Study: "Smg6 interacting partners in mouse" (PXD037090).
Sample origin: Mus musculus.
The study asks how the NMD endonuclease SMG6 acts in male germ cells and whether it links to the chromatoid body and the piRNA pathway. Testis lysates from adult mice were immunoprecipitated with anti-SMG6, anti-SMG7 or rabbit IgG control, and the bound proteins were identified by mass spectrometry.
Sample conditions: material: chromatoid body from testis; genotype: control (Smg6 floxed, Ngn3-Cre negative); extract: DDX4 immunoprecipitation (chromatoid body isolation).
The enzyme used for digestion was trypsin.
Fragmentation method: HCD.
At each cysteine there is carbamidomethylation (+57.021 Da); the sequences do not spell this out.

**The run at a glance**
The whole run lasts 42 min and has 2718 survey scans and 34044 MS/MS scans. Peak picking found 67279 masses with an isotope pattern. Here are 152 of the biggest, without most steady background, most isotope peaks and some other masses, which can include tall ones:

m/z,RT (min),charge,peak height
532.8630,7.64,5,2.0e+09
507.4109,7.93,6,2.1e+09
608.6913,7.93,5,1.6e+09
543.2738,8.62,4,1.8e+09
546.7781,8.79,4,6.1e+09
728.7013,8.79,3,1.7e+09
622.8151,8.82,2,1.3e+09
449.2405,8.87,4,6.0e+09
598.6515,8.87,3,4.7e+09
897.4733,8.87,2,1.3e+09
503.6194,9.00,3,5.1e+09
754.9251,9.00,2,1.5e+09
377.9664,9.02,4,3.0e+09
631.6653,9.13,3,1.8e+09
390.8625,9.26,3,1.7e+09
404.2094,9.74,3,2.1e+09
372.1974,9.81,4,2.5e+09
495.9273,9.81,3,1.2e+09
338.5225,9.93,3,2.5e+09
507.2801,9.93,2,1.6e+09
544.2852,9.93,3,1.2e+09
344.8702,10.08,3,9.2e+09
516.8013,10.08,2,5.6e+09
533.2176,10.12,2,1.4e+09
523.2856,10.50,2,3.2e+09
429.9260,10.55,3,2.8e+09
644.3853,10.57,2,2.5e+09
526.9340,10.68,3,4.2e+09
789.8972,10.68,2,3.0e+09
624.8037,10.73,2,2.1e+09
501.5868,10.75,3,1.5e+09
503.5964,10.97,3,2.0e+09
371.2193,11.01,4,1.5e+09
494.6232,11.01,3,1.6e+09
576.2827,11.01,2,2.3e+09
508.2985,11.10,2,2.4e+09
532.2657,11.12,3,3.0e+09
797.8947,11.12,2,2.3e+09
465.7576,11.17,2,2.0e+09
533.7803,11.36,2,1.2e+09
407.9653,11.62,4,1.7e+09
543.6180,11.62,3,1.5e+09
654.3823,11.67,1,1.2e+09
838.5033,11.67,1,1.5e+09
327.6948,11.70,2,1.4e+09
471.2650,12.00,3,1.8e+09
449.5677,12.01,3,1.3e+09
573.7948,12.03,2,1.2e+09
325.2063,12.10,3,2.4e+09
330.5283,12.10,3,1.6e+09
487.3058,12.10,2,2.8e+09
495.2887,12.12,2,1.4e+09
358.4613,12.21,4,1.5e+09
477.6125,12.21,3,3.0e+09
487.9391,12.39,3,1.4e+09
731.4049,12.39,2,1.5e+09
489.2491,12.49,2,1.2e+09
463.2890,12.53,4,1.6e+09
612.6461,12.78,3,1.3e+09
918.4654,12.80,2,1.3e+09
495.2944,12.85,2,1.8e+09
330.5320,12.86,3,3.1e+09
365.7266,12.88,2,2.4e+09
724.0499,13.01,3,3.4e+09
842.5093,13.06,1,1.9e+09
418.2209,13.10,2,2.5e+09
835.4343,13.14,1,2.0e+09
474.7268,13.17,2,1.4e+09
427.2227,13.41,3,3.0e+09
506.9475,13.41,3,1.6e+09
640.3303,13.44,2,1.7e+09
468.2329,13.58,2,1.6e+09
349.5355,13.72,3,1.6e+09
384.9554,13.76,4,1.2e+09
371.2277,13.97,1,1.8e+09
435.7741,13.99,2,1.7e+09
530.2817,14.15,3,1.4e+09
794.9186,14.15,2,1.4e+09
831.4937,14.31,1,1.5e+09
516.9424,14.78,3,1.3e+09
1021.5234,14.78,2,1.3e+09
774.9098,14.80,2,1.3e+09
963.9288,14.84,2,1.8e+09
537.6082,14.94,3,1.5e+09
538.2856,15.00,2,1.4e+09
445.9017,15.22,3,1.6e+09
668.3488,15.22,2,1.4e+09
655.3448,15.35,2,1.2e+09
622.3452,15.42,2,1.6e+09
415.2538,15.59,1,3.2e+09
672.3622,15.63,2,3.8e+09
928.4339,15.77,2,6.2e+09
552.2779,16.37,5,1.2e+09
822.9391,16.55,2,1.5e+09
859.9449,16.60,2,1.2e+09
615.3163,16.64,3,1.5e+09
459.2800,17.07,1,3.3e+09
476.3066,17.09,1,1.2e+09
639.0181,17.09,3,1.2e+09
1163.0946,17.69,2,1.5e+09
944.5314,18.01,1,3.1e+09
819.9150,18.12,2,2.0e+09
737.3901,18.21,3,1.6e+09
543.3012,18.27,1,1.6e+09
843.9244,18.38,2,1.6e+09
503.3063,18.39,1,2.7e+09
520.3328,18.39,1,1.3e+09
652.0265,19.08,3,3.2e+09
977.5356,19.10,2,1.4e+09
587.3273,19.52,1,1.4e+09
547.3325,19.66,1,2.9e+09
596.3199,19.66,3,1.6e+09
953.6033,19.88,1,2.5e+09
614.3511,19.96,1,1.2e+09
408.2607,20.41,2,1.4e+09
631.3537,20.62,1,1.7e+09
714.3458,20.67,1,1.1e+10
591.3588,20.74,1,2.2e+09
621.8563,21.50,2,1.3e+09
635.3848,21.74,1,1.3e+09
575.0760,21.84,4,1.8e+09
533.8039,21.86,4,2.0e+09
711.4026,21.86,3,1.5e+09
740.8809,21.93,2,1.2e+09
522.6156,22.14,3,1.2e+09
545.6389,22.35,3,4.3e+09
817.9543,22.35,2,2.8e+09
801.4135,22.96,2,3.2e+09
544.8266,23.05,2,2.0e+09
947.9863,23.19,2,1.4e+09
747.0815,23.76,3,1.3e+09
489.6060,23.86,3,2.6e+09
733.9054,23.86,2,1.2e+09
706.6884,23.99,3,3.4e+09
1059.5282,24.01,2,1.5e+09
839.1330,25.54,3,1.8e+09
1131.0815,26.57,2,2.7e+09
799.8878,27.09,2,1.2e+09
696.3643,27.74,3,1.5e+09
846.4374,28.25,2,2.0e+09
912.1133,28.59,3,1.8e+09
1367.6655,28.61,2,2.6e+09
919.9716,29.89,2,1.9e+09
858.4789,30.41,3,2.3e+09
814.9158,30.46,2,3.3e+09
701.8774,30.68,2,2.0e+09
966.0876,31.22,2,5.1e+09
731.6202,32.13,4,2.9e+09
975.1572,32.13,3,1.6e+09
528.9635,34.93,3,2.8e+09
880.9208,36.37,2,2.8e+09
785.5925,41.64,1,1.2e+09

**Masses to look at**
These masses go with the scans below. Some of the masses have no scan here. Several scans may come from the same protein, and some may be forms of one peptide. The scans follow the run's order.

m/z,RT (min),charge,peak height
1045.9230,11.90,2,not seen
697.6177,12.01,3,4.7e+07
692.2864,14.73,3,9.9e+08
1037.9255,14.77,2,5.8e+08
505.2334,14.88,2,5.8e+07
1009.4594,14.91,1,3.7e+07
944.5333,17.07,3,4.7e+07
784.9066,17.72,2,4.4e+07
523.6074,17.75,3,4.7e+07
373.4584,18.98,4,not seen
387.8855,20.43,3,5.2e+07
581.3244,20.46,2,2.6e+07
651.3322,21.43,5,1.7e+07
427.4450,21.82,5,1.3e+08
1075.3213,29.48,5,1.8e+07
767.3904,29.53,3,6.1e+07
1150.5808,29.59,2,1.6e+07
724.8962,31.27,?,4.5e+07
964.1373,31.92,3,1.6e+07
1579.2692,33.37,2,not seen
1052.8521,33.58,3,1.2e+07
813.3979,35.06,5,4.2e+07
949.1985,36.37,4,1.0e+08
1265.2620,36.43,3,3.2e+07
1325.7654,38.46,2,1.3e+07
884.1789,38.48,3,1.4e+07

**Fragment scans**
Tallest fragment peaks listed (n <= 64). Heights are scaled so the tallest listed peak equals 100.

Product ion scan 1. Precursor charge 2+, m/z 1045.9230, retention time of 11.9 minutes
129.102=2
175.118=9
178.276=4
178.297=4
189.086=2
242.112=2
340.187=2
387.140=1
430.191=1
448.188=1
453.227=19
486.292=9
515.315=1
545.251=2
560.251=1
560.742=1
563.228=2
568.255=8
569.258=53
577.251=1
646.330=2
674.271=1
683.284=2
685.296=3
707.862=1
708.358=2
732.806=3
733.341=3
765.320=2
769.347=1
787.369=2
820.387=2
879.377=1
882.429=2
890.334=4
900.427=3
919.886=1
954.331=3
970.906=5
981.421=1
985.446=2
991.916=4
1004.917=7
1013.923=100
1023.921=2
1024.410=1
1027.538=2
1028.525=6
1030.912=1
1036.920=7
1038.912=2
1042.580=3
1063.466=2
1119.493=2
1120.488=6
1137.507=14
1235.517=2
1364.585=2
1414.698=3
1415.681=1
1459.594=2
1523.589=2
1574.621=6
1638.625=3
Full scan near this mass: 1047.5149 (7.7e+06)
Proposed peptides:
- TSASSEM(ox)EDGPSGRDDFMR: fairly high, 90%
Source protein: RNA helicase (Ddx4, Q3V086)
Labelled peaks: 175.118 (y1), 453.227 (y3), 568.255 (y4), 683.284 (y5), 1137.507 (y10), 569.258 (y10²⁺), 189.086 (b2), 563.228 (b6), 954.331 (b9), 1523.589 (b15), 1638.625 (b16), 879.377 (y7-NH3), 1063.466 (y9-NH3), 1119.493 (y10-H2O), 1120.488 (y10-NH3), 560.251 (y10-H2O²⁺), 560.742 (y10-NH3²⁺), 1235.517 (y11-NH3), 242.112 (b3-H2O), 890.334 (b9-CH4SO), 1459.594 (b15-CH4SO), 1574.621 (b16-CH4SO), 1013.923 (prec-CH4SO²⁺), 1036.920 (prec-H2O²⁺)

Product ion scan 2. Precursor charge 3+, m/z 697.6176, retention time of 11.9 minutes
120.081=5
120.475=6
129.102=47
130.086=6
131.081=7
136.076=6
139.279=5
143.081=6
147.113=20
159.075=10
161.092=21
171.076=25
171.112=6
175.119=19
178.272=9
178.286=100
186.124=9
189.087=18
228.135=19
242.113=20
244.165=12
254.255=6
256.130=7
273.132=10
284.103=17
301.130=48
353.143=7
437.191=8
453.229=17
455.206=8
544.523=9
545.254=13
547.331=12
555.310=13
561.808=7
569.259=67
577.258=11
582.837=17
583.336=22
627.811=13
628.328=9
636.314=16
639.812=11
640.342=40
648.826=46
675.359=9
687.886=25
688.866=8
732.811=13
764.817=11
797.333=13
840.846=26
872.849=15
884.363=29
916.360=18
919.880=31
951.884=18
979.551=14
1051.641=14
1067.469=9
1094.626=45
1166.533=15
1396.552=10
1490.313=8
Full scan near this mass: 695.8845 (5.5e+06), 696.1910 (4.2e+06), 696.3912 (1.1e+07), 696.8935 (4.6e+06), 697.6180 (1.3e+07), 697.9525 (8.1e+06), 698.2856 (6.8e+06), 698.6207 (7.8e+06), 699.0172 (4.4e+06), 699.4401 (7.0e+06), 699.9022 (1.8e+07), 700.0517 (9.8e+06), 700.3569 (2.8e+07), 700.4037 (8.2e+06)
The same neutral mass as scan 1, in a different charge state and at about the same time. Shared peaks include scan 1's b2, y1, y3 and y10²⁺.
Proposed peptides:
- TSASSEM(ox)EDGPSGRDDFMR: fairly high, 90%
Source protein: RNA helicase (Ddx4, Q3V086)
Labelled peaks: 175.119 (y1), 453.229 (y3), 569.259 (y10²⁺), 764.817 (y13²⁺), 872.849 (y15²⁺), 916.360 (y16²⁺), 951.884 (y17²⁺), 189.087 (b2), 732.811 (y13-CH4SO²⁺), 840.846 (y15-CH4SO²⁺), 884.363 (y16-CH4SO²⁺), 919.880 (y17-CH4SO²⁺), 171.076 (b2-H2O), 242.113 (b3-H2O), 161.092 (a2), 120.081 (imm. F)

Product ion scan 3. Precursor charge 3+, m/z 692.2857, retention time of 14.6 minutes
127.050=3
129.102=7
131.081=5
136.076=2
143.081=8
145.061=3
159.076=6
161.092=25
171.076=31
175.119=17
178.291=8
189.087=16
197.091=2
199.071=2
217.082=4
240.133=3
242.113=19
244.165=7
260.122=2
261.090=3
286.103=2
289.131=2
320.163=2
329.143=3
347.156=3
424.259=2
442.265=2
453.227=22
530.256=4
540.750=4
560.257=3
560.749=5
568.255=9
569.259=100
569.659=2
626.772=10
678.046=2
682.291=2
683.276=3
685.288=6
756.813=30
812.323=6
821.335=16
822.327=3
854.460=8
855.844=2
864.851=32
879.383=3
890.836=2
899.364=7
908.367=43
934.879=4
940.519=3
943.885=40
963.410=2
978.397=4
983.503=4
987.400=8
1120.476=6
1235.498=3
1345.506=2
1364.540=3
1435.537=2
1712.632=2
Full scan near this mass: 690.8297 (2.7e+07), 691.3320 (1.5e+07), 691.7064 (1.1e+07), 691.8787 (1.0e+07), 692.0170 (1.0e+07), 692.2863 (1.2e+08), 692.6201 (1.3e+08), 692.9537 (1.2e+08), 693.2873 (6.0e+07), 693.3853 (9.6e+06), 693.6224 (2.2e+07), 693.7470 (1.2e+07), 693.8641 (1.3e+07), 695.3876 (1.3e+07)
Relative to scan 2, this peptide measures about 16.00 Da lighter. Shared peaks include scan 2's b2, y1, y3 and y10²⁺. Moved by the same mass, divided by the ion's charge: that scan's y13²⁺ to 756.813, y15²⁺ to 864.851, y16²⁺ to 908.367, y17²⁺ to 943.885.
Proposed peptides:
- TSASSEMEDGPSGRDDFMR: high, 99%
Source protein: RNA helicase (Ddx4, Q3V086)
Labelled peaks: 175.119 (y1), 453.227 (y3), 568.255 (y4), 683.276 (y5), 540.750 (y9²⁺), 569.259 (y10²⁺), 626.772 (y11²⁺), 756.813 (y13²⁺), 821.335 (y14²⁺), 864.851 (y15²⁺), 908.367 (y16²⁺), 943.885 (y17²⁺), 987.400 (y18²⁺), 189.087 (b2), 260.122 (b3), 347.156 (b4), 289.131 (y2-NH3), 879.383 (y7-NH3), 1120.476 (y10-NH3), 560.257 (y10-H2O²⁺), 560.749 (y10-NH3²⁺), 1364.540 (y12-NH3), 682.291 (y12-H2O²⁺), 812.323 (y14-H2O²⁺), 855.844 (y15-H2O²⁺), 899.364 (y16-H2O²⁺), 934.879 (y17-H2O²⁺), 978.397 (y18-H2O²⁺), 171.076 (b2-H2O), 242.113 (b3-H2O), 329.143 (b4-H2O), 161.092 (a2), 127.050 (internal SG-H2O), 131.081 (internal SA-CO), 145.061 (internal SG), 159.076 (internal SA), 199.071 (internal SE-H2O), 217.082 (internal SE), 261.090 (internal EM)

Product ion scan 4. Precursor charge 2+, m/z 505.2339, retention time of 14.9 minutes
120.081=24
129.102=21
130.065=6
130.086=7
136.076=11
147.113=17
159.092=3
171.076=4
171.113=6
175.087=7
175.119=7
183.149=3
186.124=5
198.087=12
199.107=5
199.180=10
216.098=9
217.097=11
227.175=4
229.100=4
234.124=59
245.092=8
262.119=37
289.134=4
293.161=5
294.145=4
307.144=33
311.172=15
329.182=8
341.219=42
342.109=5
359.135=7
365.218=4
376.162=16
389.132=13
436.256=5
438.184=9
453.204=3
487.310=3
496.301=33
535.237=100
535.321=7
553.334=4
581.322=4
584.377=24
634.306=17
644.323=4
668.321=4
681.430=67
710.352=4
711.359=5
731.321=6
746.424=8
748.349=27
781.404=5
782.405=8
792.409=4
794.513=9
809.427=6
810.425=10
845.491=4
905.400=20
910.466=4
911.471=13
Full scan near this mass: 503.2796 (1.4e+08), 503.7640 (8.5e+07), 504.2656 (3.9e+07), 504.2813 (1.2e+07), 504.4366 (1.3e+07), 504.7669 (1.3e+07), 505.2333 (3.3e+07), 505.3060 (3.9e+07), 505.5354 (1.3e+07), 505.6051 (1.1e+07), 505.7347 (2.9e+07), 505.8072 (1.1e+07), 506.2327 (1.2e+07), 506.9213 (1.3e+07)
Proposed peptides:
- NFNVPMCK: high, 99%
Source protein: Succinyl-CoA:3-ketoacid coenzyme A transferase 2A, mitochondrial (Oxct2a, Q9JJN4) (or a close relative)
Labelled peaks: 147.113 (y1), 307.144 (y2), 438.184 (y3), 535.237 (y4), 634.306 (y5), 748.349 (y6), 262.119 (b2), 376.162 (b3), 129.102 (y1-H2O), 130.086 (y1-NH3), 289.134 (y2-H2O), 731.321 (y6-NH3), 245.092 (b2-NH3), 359.135 (b3-NH3), 234.124 (a2), 229.100 (internal PM), 311.172 (internal NVP), 389.132 (internal PMC), 120.081 (imm. F)
Probably co-isolated: QSLPPGLAVK, charge 2, m/z 505.31; its peaks: 216.098 (b2), 329.182 (b3), 584.377 (y6), 681.430 (y7), 794.513 (y8)

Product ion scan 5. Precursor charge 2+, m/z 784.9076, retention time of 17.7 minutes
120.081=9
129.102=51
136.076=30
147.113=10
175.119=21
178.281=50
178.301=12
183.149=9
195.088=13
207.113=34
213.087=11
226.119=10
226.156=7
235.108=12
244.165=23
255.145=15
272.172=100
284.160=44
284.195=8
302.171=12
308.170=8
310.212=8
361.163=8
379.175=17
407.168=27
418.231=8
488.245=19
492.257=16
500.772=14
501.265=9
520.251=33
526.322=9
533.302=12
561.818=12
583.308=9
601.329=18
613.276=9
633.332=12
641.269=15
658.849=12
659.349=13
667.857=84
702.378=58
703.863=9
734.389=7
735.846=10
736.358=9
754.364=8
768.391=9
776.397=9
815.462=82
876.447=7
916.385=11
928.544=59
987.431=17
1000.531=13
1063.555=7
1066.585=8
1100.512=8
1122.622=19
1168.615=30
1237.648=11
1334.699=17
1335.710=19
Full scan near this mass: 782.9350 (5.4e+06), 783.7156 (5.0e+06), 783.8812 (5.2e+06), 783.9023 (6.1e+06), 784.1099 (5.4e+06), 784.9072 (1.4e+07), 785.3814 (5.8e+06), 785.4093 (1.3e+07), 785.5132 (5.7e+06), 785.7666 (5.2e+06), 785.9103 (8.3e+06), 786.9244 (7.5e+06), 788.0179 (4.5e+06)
Proposed peptides:
- YAPDGHLITLSEPR: high, 99%
Source protein: Succinyl-CoA:3-ketoacid coenzyme A transferase 2A, mitochondrial (Oxct2a, Q9JJN4) (or a close relative)
Labelled peaks: 175.119 (y1), 272.172 (y2), 488.245 (y4), 601.329 (y5), 702.378 (y6), 815.462 (y7), 928.544 (y8), 533.302 (y9²⁺), 1122.622 (y10), 561.818 (y10²⁺), 1237.648 (y11), 1334.699 (y12), 667.857 (y12²⁺), 235.108 (b2), 641.269 (b6), 1168.615 (b11), 255.145 (y2-NH3), 658.849 (y12-H2O²⁺), 659.349 (y12-NH3²⁺), 1063.555 (b10-H2O), 207.113 (a2), 613.276 (a6), 776.397 (prec-NH3²⁺), 195.088 (internal GH), 213.087 (internal PD), 284.160 (internal TLS-H2O), 302.171 (internal TLS), 308.170 (internal GHL), 407.168 (internal PDGH), 520.251 (internal PDGHL), 633.332 (internal PDGHLI), 136.076 (imm. Y), 1335.710 (y12 13C)

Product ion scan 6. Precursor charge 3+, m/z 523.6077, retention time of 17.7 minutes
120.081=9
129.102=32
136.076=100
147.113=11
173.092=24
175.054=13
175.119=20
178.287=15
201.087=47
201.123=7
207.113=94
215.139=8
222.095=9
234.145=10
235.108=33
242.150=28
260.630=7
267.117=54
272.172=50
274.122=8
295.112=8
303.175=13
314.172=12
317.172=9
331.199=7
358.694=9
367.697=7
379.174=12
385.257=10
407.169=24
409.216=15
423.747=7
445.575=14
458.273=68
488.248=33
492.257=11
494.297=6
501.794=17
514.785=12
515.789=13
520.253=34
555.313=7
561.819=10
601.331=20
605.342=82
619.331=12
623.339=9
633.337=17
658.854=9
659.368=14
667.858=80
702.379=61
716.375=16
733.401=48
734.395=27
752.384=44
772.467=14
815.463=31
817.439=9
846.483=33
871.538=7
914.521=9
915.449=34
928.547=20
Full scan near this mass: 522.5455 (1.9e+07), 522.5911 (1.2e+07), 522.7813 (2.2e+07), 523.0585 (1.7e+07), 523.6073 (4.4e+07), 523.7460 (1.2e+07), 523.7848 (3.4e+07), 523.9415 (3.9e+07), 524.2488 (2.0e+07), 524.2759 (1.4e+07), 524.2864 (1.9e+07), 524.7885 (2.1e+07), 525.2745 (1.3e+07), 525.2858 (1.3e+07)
The same neutral mass as scan 5, at another charge and at about the same time. The peaks in common include that scan's y2, y4, y5, y6, y7, y8, y10²⁺ and y12²⁺.
Proposed peptides:
- YAPDGHLITLSEPR: high, 99%
Source protein: Succinyl-CoA:3-ketoacid coenzyme A transferase 2A, mitochondrial (Oxct2a, Q9JJN4) (or a close relative)
Labelled peaks: 175.119 (y1), 272.172 (y2), 488.248 (y4), 601.331 (y5), 702.379 (y6), 815.463 (y7), 928.547 (y8), 561.819 (y10²⁺), 619.331 (y11²⁺), 667.858 (y12²⁺), 445.575 (y12³⁺), 235.108 (b2), 658.854 (y12-H2O²⁺), 207.113 (a2), 407.169 (internal PDGH), 520.253 (internal PDGHL), 633.337 (internal PDGHLI), 136.076 (imm. Y)

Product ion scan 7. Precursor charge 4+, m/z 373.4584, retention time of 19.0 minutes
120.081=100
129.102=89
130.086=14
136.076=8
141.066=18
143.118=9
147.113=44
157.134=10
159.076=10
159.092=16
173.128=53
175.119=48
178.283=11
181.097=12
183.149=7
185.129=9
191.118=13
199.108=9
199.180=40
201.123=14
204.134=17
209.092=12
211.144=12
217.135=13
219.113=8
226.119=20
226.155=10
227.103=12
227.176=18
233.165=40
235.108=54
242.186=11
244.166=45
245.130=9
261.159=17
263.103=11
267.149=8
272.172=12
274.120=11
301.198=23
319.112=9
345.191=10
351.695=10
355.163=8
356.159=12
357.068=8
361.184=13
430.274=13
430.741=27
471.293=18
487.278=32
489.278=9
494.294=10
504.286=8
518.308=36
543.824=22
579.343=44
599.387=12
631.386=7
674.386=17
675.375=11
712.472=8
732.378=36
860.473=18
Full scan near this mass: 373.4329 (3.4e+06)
Proposed peptides:
- ADFALIKGWKADR: high, 99%
Source protein: Succinyl-CoA:3-ketoacid coenzyme A transferase 2A, mitochondrial (Oxct2a, Q9JJN4) (or a close relative)
Labelled peaks: 175.119 (y1), 361.184 (y3), 181.097 (y3²⁺), 489.278 (y4), 732.378 (y6), 860.473 (y7), 430.741 (y7²⁺), 487.278 (y8²⁺), 543.824 (y9²⁺), 579.343 (y10²⁺), 159.076 (a2), 120.081 (imm. F), 159.092 (imm. W)

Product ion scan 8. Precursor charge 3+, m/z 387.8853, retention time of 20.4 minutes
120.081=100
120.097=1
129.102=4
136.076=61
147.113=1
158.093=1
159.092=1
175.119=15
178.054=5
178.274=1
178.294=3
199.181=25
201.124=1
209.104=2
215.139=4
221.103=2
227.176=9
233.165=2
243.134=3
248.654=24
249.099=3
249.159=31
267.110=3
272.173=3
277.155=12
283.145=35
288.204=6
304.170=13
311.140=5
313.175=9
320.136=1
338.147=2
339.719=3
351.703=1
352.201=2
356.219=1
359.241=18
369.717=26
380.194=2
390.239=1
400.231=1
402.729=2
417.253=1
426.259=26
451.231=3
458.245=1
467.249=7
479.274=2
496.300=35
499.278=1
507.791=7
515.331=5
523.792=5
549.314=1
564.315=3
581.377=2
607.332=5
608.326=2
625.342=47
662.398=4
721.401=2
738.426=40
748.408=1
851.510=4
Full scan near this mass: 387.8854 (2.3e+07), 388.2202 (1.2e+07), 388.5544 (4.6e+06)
Proposed peptides:
- FYLLEHAIR: high, 99%
Source protein: Succinyl-CoA:3-ketoacid coenzyme A transferase 2A, mitochondrial (Oxct2a, Q9JJN4) (or a close relative)
Labelled peaks: 175.119 (y1), 288.204 (y2), 359.241 (y3), 496.300 (y4), 248.654 (y4²⁺), 625.342 (y5), 313.175 (y5²⁺), 738.426 (y6), 369.717 (y6²⁺), 851.510 (y7), 426.259 (y7²⁺), 507.791 (y8²⁺), 311.140 (b2), 158.093 (y1-NH3), 479.274 (y4-NH3), 607.332 (y5-H2O), 304.170 (y5-H2O²⁺), 721.401 (y6-NH3), 417.253 (y7-H2O²⁺), 499.278 (y8-NH3²⁺), 283.145 (a2), 199.181 (internal LL-CO), 209.104 (internal HA), 215.139 (internal LE-CO), 227.176 (internal LL), 243.134 (internal LE), 249.099 (internal EH-H2O), 249.159 (internal YL-CO), 267.110 (internal EH), 277.155 (internal YL), 320.136 (internal EHA-H2O), 338.147 (internal EHA), 356.219 (internal LLE), 380.194 (internal LEH), 390.239 (internal YLL), 451.231 (internal LEHA), 120.081 (imm. F), 136.076 (imm. Y)

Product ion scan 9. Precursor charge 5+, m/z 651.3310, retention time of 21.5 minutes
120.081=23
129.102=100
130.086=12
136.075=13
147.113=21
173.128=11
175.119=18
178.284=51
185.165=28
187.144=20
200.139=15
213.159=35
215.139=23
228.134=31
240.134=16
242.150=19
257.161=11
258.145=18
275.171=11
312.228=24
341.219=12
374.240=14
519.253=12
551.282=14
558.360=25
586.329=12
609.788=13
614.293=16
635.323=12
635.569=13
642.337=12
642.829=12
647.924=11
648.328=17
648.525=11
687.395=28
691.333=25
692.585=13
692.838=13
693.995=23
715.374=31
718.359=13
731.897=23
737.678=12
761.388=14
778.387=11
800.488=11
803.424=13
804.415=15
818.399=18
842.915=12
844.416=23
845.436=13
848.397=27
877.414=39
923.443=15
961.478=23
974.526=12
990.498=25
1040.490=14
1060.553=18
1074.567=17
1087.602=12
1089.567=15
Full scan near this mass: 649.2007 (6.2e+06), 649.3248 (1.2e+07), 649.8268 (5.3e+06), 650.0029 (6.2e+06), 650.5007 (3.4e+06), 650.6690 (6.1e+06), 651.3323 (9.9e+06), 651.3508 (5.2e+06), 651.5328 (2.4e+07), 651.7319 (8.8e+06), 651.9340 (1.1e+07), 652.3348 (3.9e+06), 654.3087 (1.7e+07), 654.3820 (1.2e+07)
Proposed peptides: unknown

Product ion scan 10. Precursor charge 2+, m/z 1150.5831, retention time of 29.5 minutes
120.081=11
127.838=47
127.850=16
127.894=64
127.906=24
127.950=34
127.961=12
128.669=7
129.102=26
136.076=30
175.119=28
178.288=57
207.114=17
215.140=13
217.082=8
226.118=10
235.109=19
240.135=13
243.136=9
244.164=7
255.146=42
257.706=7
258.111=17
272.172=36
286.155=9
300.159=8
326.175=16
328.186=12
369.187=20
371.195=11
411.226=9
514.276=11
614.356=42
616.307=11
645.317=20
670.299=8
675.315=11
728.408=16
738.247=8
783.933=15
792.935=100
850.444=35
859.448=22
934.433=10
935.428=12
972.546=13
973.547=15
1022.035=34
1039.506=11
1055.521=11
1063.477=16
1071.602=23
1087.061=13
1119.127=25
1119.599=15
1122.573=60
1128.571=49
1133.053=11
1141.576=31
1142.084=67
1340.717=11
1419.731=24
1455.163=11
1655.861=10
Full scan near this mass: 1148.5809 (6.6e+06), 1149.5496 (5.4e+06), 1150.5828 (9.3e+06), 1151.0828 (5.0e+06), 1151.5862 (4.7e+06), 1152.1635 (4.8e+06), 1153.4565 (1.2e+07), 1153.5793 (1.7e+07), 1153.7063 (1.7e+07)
Proposed peptides:
- AGELTEDEVERVITIMQNPR: high, 99%
Source protein: Small ribosomal subunit protein uS13 (Rps18, P62270)
Labelled peaks: 175.119 (y1), 272.172 (y2), 514.276 (y4), 645.317 (y5), 859.448 (y7), 972.546 (y8), 1071.602 (y9), 614.356 (y10²⁺), 728.408 (y12²⁺), 792.935 (y13²⁺), 850.444 (y14²⁺), 1022.035 (y17²⁺), 258.111 (b3), 371.195 (b4), 1655.861 (b15), 255.146 (y2-NH3), 369.187 (y3-NH3), 783.933 (y13-H2O²⁺), 1141.576 (prec-H2O²⁺), 1142.084 (prec-NH3²⁺), 215.140 (internal LT), 243.136 (internal EL), 300.159 (internal GEL), 973.547 (y8 13C)

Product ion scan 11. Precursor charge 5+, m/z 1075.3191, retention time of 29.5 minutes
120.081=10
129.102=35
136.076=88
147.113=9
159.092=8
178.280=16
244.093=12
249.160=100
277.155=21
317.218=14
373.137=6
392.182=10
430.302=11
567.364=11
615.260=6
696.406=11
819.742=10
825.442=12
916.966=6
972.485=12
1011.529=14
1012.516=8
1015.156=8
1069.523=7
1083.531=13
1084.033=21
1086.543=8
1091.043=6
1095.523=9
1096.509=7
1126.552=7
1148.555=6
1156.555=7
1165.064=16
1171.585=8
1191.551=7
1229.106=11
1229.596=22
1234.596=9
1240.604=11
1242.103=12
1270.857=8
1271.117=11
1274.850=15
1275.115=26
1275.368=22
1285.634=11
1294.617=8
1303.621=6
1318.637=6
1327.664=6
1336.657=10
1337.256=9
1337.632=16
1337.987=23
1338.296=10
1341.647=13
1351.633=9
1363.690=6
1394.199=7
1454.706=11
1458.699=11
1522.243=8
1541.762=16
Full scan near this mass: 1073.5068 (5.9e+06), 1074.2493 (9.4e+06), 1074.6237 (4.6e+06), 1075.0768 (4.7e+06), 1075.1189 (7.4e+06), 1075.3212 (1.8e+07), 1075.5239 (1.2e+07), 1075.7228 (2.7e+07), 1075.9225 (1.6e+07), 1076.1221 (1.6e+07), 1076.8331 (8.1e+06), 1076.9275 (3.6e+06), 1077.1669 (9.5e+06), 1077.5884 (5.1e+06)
Proposed peptides: unidentified

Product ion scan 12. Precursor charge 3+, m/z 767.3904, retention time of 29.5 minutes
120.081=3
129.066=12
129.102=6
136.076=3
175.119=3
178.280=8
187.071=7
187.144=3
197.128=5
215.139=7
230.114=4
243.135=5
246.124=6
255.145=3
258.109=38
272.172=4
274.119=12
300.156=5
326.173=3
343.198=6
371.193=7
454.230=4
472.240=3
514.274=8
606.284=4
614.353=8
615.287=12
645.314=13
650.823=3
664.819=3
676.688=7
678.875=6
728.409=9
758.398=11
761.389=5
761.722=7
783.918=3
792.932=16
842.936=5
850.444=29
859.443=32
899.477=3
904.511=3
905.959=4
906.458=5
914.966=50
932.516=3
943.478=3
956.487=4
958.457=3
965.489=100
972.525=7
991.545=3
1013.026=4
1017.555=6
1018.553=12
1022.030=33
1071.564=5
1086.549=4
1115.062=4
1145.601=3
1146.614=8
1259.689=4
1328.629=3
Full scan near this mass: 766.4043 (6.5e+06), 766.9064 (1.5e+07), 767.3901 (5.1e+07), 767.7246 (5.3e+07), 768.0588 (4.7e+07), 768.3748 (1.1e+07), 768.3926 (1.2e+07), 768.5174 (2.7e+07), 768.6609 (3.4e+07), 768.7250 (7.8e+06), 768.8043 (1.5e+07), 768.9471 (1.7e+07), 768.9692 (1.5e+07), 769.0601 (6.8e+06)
The same neutral mass as scan 10, at another charge and at about the same time. Shared peaks include scan 10's y5, y7, y8, y10²⁺, y12²⁺, y13²⁺, y14²⁺ and y17²⁺.
Proposed peptides:
- AGELTEDEVERVITIMQNPR: high, 99%
Source protein: Small ribosomal subunit protein uS13 (Rps18, P62270)
Labelled peaks: 175.119 (y1), 272.172 (y2), 514.274 (y4), 645.314 (y5), 758.398 (y6), 859.443 (y7), 972.525 (y8), 614.353 (y10²⁺), 678.875 (y11²⁺), 728.409 (y12²⁺), 792.932 (y13²⁺), 850.444 (y14²⁺), 914.966 (y15²⁺), 965.489 (y16²⁺), 1022.030 (y17²⁺), 1086.549 (y18²⁺), 1115.062 (y19²⁺), 129.066 (b2), 258.109 (b3), 371.193 (b4), 472.240 (b5), 615.287 (b11²⁺), 1328.629 (b12), 664.819 (b12²⁺), 255.145 (y2-NH3), 783.918 (y13-H2O²⁺), 905.959 (y15-H2O²⁺), 906.458 (y15-NH3²⁺), 956.487 (y16-H2O²⁺), 1013.026 (y17-H2O²⁺), 454.230 (b5-H2O), 606.284 (b11-H2O²⁺), 230.114 (a3), 343.198 (a4), 761.389 (prec-H2O³⁺), 761.722 (prec-NH3³⁺), 187.071 (internal GE), 187.144 (internal LT-CO), 197.128 (internal LT-H2O), 215.139 (internal LT), 243.135 (internal EL), 300.156 (internal GEL)

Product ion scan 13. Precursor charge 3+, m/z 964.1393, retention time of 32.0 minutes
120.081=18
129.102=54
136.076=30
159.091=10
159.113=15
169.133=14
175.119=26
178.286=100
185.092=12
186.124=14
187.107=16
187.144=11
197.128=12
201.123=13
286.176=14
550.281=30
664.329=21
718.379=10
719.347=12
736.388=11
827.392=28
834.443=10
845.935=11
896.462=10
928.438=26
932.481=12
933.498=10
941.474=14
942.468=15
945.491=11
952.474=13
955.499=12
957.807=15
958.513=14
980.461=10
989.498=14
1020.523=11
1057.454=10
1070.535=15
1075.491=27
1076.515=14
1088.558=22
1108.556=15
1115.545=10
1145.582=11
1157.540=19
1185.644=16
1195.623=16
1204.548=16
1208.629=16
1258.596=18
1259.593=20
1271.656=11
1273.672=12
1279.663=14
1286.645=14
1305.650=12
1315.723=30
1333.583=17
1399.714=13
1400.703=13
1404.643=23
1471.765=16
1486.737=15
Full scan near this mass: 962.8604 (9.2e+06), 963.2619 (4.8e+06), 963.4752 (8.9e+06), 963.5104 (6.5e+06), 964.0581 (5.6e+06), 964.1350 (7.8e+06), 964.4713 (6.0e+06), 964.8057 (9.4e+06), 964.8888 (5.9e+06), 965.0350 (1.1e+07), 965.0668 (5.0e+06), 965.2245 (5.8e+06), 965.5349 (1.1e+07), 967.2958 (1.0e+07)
Proposed peptides:
- EKYAIGEPTVPSTLAEEFTYNPFMR: fairly high, 90%
Source protein: Hydroxyacylglutathione hydrolase, mitochondrial (Hagh, Q99KB8)
Labelled peaks: 175.119 (y1), 550.281 (y4), 664.329 (y5), 827.392 (y6), 928.438 (y7), 1075.491 (y8), 1204.548 (y9), 1333.583 (y10), 1404.643 (y11), 989.498 (b9), 1088.558 (b10), 942.468 (y16-H2O²⁺), 1070.535 (b10-H2O), 286.176 (internal TLA), 120.081 (imm. F), 136.076 (imm. Y)

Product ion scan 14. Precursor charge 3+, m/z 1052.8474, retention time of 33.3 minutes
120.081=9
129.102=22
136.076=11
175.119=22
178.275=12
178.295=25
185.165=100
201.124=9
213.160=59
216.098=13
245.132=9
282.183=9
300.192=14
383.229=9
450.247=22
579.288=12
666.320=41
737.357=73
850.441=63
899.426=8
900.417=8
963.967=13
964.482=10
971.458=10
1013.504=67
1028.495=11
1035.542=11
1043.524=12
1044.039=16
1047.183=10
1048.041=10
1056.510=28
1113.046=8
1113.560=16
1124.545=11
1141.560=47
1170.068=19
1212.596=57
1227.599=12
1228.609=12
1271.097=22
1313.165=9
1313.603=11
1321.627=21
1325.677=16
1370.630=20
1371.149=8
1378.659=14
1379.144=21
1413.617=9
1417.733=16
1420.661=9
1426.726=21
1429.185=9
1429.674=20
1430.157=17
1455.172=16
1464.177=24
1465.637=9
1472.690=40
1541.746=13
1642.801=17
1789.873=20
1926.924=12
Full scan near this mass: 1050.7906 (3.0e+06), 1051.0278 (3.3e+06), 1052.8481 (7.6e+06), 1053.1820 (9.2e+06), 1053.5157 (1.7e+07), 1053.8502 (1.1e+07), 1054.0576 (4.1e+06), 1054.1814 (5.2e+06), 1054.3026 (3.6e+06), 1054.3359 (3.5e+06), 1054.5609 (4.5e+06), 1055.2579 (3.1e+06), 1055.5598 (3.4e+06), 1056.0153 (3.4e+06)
Proposed peptides:
- VLSTNTSDNIGGAHFTDTLAQYLASEFQR: high, 99%
Source protein: Heat shock 70 kDa protein 14 (Hspa14, Q99M31)
Labelled peaks: 175.119 (y1), 450.247 (y3), 579.288 (y4), 666.320 (y5), 737.357 (y6), 850.441 (y7), 1013.504 (y8), 1141.560 (y9), 1212.596 (y10), 1325.677 (y11), 1426.726 (y12), 1541.746 (y13), 1642.801 (y14), 1789.873 (y15), 1926.924 (y16), 963.967 (y16²⁺), 1056.510 (y19²⁺), 1113.046 (y20²⁺), 1170.068 (y21²⁺), 1227.599 (y22²⁺), 1271.097 (y23²⁺), 1321.627 (y24²⁺), 1378.659 (y25²⁺), 1429.185 (y26²⁺), 1472.690 (y27²⁺), 213.160 (b2), 300.192 (b3), 1124.545 (y9-NH3), 1420.661 (y26-NH3²⁺), 1464.177 (y27-NH3²⁺), 282.183 (b3-H2O), 383.229 (b4-H2O), 1028.495 (b10-NH3), 185.165 (a2), 1047.183 (prec-NH3³⁺), 201.124 (internal LS), 216.098 (internal TN), 120.081 (imm. F), 136.076 (imm. Y)

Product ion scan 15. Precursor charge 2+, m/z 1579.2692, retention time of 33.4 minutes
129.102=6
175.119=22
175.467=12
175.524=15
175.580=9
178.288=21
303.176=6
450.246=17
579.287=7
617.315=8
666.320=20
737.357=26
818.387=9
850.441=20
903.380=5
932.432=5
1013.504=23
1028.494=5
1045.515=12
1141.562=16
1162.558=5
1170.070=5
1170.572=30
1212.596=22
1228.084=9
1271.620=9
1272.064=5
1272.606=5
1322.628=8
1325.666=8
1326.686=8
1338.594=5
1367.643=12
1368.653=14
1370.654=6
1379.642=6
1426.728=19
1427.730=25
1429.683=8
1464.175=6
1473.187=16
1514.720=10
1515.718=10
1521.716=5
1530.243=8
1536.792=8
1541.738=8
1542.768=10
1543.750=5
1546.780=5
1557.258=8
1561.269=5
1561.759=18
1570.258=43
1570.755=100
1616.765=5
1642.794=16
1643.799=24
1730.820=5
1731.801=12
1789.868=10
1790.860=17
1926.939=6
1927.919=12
Proposed peptides:
- VLSTNTSDNIGGAHFTDTLAQYLASEFQR as its M+1 isotope: high, 99%
Source protein: Heat shock 70 kDa protein 14 (Hspa14, Q99M31)
Labelled peaks: 175.119 (y1), 303.176 (y2), 450.246 (y3), 579.287 (y4), 666.320 (y5), 737.357 (y6), 850.441 (y7), 1013.504 (y8), 1141.562 (y9), 1212.596 (y10), 1426.728 (y12), 1642.794 (y14), 1789.868 (y15), 1926.939 (y16), 1170.070 (y21²⁺), 818.387 (b8), 932.432 (b9), 1045.515 (b10), 1367.643 (b14), 1514.720 (b15), 1464.175 (y27-NH3²⁺), 1028.494 (b10-NH3), 1570.258 (prec-NH3²⁺), 1170.572 (y21²⁺ 13C), 1368.653 (b14 13C), 1427.730 (y12 13C), 1515.718 (b15 13C), 1570.755 (prec-NH3²⁺ 13C), 1643.799 (y14 13C), 1790.860 (y15 13C)

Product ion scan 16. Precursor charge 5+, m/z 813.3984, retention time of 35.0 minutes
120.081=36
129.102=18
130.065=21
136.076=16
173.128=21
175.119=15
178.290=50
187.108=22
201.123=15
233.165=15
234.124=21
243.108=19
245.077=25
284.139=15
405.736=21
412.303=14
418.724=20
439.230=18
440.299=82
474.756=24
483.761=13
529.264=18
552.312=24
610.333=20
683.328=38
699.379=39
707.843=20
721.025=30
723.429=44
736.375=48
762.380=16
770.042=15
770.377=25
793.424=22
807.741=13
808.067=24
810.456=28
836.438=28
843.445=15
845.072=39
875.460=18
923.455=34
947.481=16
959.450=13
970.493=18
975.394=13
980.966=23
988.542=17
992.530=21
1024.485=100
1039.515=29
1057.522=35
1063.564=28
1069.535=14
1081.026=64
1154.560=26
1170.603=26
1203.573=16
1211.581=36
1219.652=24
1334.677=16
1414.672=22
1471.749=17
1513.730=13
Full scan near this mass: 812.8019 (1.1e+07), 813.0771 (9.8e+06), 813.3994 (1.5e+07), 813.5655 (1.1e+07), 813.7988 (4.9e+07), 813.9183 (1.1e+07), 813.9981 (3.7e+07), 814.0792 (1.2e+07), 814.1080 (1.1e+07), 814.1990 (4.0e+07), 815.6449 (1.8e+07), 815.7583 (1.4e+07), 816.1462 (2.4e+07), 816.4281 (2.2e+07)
Proposed peptides:
- LRGLPWSCSIEDVQNFLSDCTIHDGVAGVHFIYTR: high, 99%
Source protein: Heterogeneous nuclear ribonucleoprotein F (Hnrnpf, Q9Z2X1)
Labelled peaks: 175.119 (y1), 439.230 (y3), 552.312 (y4), 699.379 (y5), 836.438 (y6), 418.724 (y6²⁺), 992.530 (y8), 1063.564 (y9), 1219.652 (y11), 610.333 (y11²⁺), 1334.677 (y12), 1471.749 (y13), 736.375 (y13²⁺), 843.445 (y15²⁺), 923.455 (y16²⁺), 980.966 (y17²⁺), 1024.485 (y18²⁺), 683.328 (y18³⁺), 1081.026 (y19²⁺), 721.025 (y19³⁺), 1154.560 (y20²⁺), 770.042 (y20³⁺), 1211.581 (y21²⁺), 808.067 (y21³⁺), 440.299 (b4), 723.429 (b6), 810.456 (b7), 405.736 (b7²⁺), 970.493 (b8), 1057.522 (b9), 529.264 (b9²⁺), 1170.603 (b10), 1414.672 (b12), 707.843 (b12²⁺), 1513.730 (b13), 793.424 (b7-NH3), 1039.515 (b9-H2O), 412.303 (a4), 173.128 (internal SI-CO), 201.123 (internal SI), 243.108 (internal QN), 245.077 (internal ED), 284.139 (internal PW), 120.081 (imm. F), 136.076 (imm. Y), 770.377 (y20³⁺ 13C)

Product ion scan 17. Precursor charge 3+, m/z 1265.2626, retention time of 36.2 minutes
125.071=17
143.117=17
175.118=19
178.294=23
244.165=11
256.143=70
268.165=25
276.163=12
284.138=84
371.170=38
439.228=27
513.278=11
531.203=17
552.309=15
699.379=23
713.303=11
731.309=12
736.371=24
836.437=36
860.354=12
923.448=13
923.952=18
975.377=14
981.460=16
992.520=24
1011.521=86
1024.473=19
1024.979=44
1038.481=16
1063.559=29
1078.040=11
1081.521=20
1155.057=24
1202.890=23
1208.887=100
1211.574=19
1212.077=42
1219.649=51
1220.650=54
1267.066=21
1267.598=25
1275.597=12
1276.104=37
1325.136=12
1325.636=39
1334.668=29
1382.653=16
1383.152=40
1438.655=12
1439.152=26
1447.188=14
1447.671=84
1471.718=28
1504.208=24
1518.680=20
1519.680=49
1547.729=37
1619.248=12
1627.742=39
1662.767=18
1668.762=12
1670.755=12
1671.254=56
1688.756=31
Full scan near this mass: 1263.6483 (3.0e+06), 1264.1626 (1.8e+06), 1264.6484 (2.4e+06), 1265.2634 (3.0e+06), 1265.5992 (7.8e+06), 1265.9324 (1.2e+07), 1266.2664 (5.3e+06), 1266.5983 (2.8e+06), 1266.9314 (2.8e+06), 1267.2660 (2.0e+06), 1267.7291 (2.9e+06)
Relative to scan 16, this peptide measures about 269.19 Da lighter. Recurring here: scan 16's y9, y11, y12, y13, y13²⁺, y16²⁺, y18²⁺ and y21²⁺.
Proposed peptides:
- GLPWSCSIEDVQNFLSDCTIHDGVAGVHFIYTR: high, 99%
Source protein: Heterogeneous nuclear ribonucleoprotein F (Hnrnpf, Q9Z2X1)
Labelled peaks: 175.118 (y1), 276.163 (y2), 439.228 (y3), 552.309 (y4), 699.379 (y5), 836.437 (y6), 992.520 (y8), 1063.559 (y9), 1219.649 (y11), 1334.668 (y12), 1471.718 (y13), 736.371 (y13²⁺), 923.448 (y16²⁺), 1024.473 (y18²⁺), 1211.574 (y21²⁺), 1275.597 (y22²⁺), 1325.136 (y23²⁺), 1382.653 (y24²⁺), 1447.188 (y25²⁺), 1670.755 (y29²⁺), 268.165 (b3), 1267.066 (y22-NH3²⁺), 1438.655 (y25-NH3²⁺), 143.117 (a2), 371.170 (internal PWS), 731.309 (internal PWSCSI), 923.952 (y16²⁺ 13C), 1024.979 (y18²⁺ 13C), 1212.077 (y21²⁺ 13C), 1220.650 (y11 13C), 1383.152 (y24²⁺ 13C), 1439.152 (y25-NH3²⁺ 13C)

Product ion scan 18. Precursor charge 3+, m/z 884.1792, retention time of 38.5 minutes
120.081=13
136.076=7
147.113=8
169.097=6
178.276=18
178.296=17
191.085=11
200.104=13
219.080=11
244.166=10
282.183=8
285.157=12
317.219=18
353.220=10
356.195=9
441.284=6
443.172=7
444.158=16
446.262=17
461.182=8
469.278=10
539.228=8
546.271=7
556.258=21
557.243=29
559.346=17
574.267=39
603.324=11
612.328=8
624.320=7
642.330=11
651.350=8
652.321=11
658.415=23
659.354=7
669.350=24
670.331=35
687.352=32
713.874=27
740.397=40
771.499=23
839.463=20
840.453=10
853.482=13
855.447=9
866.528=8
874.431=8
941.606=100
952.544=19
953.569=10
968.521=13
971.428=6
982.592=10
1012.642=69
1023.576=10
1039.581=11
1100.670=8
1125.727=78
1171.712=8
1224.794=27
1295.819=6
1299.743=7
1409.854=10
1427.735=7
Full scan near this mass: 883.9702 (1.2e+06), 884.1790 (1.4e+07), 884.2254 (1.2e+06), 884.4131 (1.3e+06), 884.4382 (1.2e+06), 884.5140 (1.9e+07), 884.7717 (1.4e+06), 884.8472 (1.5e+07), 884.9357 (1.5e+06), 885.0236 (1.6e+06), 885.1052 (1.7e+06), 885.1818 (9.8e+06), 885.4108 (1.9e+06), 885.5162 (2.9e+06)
Proposed peptides:
- SMAGNIIPAIATTNAVIAGLIVLEGLK: high, 99%
Source protein: SUMO-activating enzyme subunit 2 (Uba2, Q9Z1F9)
Labelled peaks: 147.113 (y1), 317.219 (y3), 446.262 (y4), 559.346 (y5), 658.415 (y6), 771.499 (y7), 941.606 (y9), 1012.642 (y10), 1125.727 (y11), 1224.794 (y12), 982.592 (y20²⁺), 219.080 (b2), 461.182 (b5), 574.267 (b6), 687.352 (b7), 855.447 (b9), 968.521 (b10), 443.172 (b5-H2O), 444.158 (b5-NH3), 556.258 (b6-H2O), 557.243 (b6-NH3), 670.331 (b7-NH3), 191.085 (a2), 546.271 (a6), 659.354 (a7), 169.097 (internal PA), 282.183 (internal IPA), 285.157 (internal GNI), 353.220 (internal PAIA), 356.195 (internal AGNI)

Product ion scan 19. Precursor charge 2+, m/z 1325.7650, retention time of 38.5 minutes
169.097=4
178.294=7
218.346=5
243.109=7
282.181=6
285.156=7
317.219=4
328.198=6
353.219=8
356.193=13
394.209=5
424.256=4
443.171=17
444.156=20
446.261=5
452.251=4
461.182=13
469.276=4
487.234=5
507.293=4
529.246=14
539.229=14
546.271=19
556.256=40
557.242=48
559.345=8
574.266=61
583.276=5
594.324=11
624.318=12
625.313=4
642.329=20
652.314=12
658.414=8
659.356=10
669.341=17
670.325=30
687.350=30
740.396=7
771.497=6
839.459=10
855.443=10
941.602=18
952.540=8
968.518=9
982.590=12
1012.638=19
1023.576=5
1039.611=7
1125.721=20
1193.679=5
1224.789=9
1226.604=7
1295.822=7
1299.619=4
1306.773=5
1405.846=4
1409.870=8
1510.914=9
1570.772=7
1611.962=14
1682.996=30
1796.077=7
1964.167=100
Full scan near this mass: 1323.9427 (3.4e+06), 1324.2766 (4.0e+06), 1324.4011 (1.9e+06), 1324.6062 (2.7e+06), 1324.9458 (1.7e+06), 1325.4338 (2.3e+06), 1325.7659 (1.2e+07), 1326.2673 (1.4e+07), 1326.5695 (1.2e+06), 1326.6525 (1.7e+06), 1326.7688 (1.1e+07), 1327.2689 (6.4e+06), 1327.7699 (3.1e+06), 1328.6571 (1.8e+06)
Same neutral mass as scan 18, at another charge and at about the same time. Recurring here: that scan's y5, y6, y7, y9, y10, y11, y12 and y20²⁺.
Proposed peptides:
- SMAGNIIPAIATTNAVIAGLIVLEGLK: high, 99%
Source protein: SUMO-activating enzyme subunit 2 (Uba2, Q9Z1F9)
Labelled peaks: 317.219 (y3), 446.261 (y4), 559.345 (y5), 658.414 (y6), 771.497 (y7), 941.602 (y9), 1012.638 (y10), 1125.721 (y11), 1224.789 (y12), 1295.822 (y13), 1409.870 (y14), 1510.914 (y15), 1611.962 (y16), 1682.996 (y17), 1796.077 (y18), 1964.167 (y20), 982.590 (y20²⁺), 461.182 (b5), 574.266 (b6), 687.350 (b7), 855.443 (b9), 968.518 (b10), 443.171 (b5-H2O), 444.156 (b5-NH3), 556.256 (b6-H2O), 557.242 (b6-NH3), 669.341 (b7-H2O), 670.325 (b7-NH3), 546.271 (a6), 659.356 (a7), 169.097 (internal PA), 243.109 (internal AGN), 282.181 (internal IPA), 285.156 (internal GNI), 353.219 (internal PAIA), 356.193 (internal AGNI)

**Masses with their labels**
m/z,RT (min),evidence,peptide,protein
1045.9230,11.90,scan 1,TSASSEM(ox)EDGPSGRDDFMR,Ddx4
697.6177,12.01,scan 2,TSASSEM(ox)EDGPSGRDDFMR,Ddx4
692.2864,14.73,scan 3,TSASSEMEDGPSGRDDFMR,Ddx4
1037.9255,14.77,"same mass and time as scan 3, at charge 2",TSASSEMEDGPSGRDDFMR,Ddx4
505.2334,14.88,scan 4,NFNVPMCK,Oxct2a (or a close relative)
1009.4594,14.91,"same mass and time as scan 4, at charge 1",NFNVPMCK,Oxct2a (or a close relative)
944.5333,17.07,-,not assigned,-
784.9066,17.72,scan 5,YAPDGHLITLSEPR,Oxct2a (or a close relative)
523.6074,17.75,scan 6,YAPDGHLITLSEPR,Oxct2a (or a close relative)
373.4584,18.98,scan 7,ADFALIKGWKADR,Oxct2a (or a close relative)
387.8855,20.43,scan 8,FYLLEHAIR,Oxct2a (or a close relative)
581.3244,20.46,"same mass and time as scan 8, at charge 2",FYLLEHAIR,Oxct2a (or a close relative)
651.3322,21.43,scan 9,not assigned,-
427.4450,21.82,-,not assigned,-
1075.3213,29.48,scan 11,not assigned,-
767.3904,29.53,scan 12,AGELTEDEVERVITIMQNPR,Rps18
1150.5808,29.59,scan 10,AGELTEDEVERVITIMQNPR,Rps18
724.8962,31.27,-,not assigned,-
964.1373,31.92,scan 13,EKYAIGEPTVPSTLAEEFTYNPFMR,Hagh
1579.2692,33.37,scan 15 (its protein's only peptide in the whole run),VLSTNTSDNIGGAHFTDTLAQYLASEFQR as its M+1 isotope,Hspa14 (rests on one peptide)
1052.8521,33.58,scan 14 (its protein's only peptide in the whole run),VLSTNTSDNIGGAHFTDTLAQYLASEFQR,Hspa14 (rests on one peptide)
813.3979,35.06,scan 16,LRGLPWSCSIEDVQNFLSDCTIHDGVAGVHFIYTR,Hnrnpf
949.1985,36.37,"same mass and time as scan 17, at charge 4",GLPWSCSIEDVQNFLSDCTIHDGVAGVHFIYTR,Hnrnpf
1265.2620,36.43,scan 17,GLPWSCSIEDVQNFLSDCTIHDGVAGVHFIYTR,Hnrnpf
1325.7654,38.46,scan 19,SMAGNIIPAIATTNAVIAGLIVLEGLK,Uba2
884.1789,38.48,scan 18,SMAGNIIPAIATTNAVIAGLIVLEGLK,Uba2

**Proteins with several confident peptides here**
- Scans 4, 5, 6, 7 and 8: 4 peptides of Succinyl-CoA:3-ketoacid coenzyme A transferase 2A, mitochondrial (Oxct2a, Q9JJN4). These scans cover residues 174-187, 196-217 and 229-236 of its 520 residues. Each could also come from a close relative.
- Scans 16 and 17: 2 peptides of Heterogeneous nuclear ribonucleoprotein F (Hnrnpf, Q9Z2X1). These scans cover residues 15-49 of its 415 residues.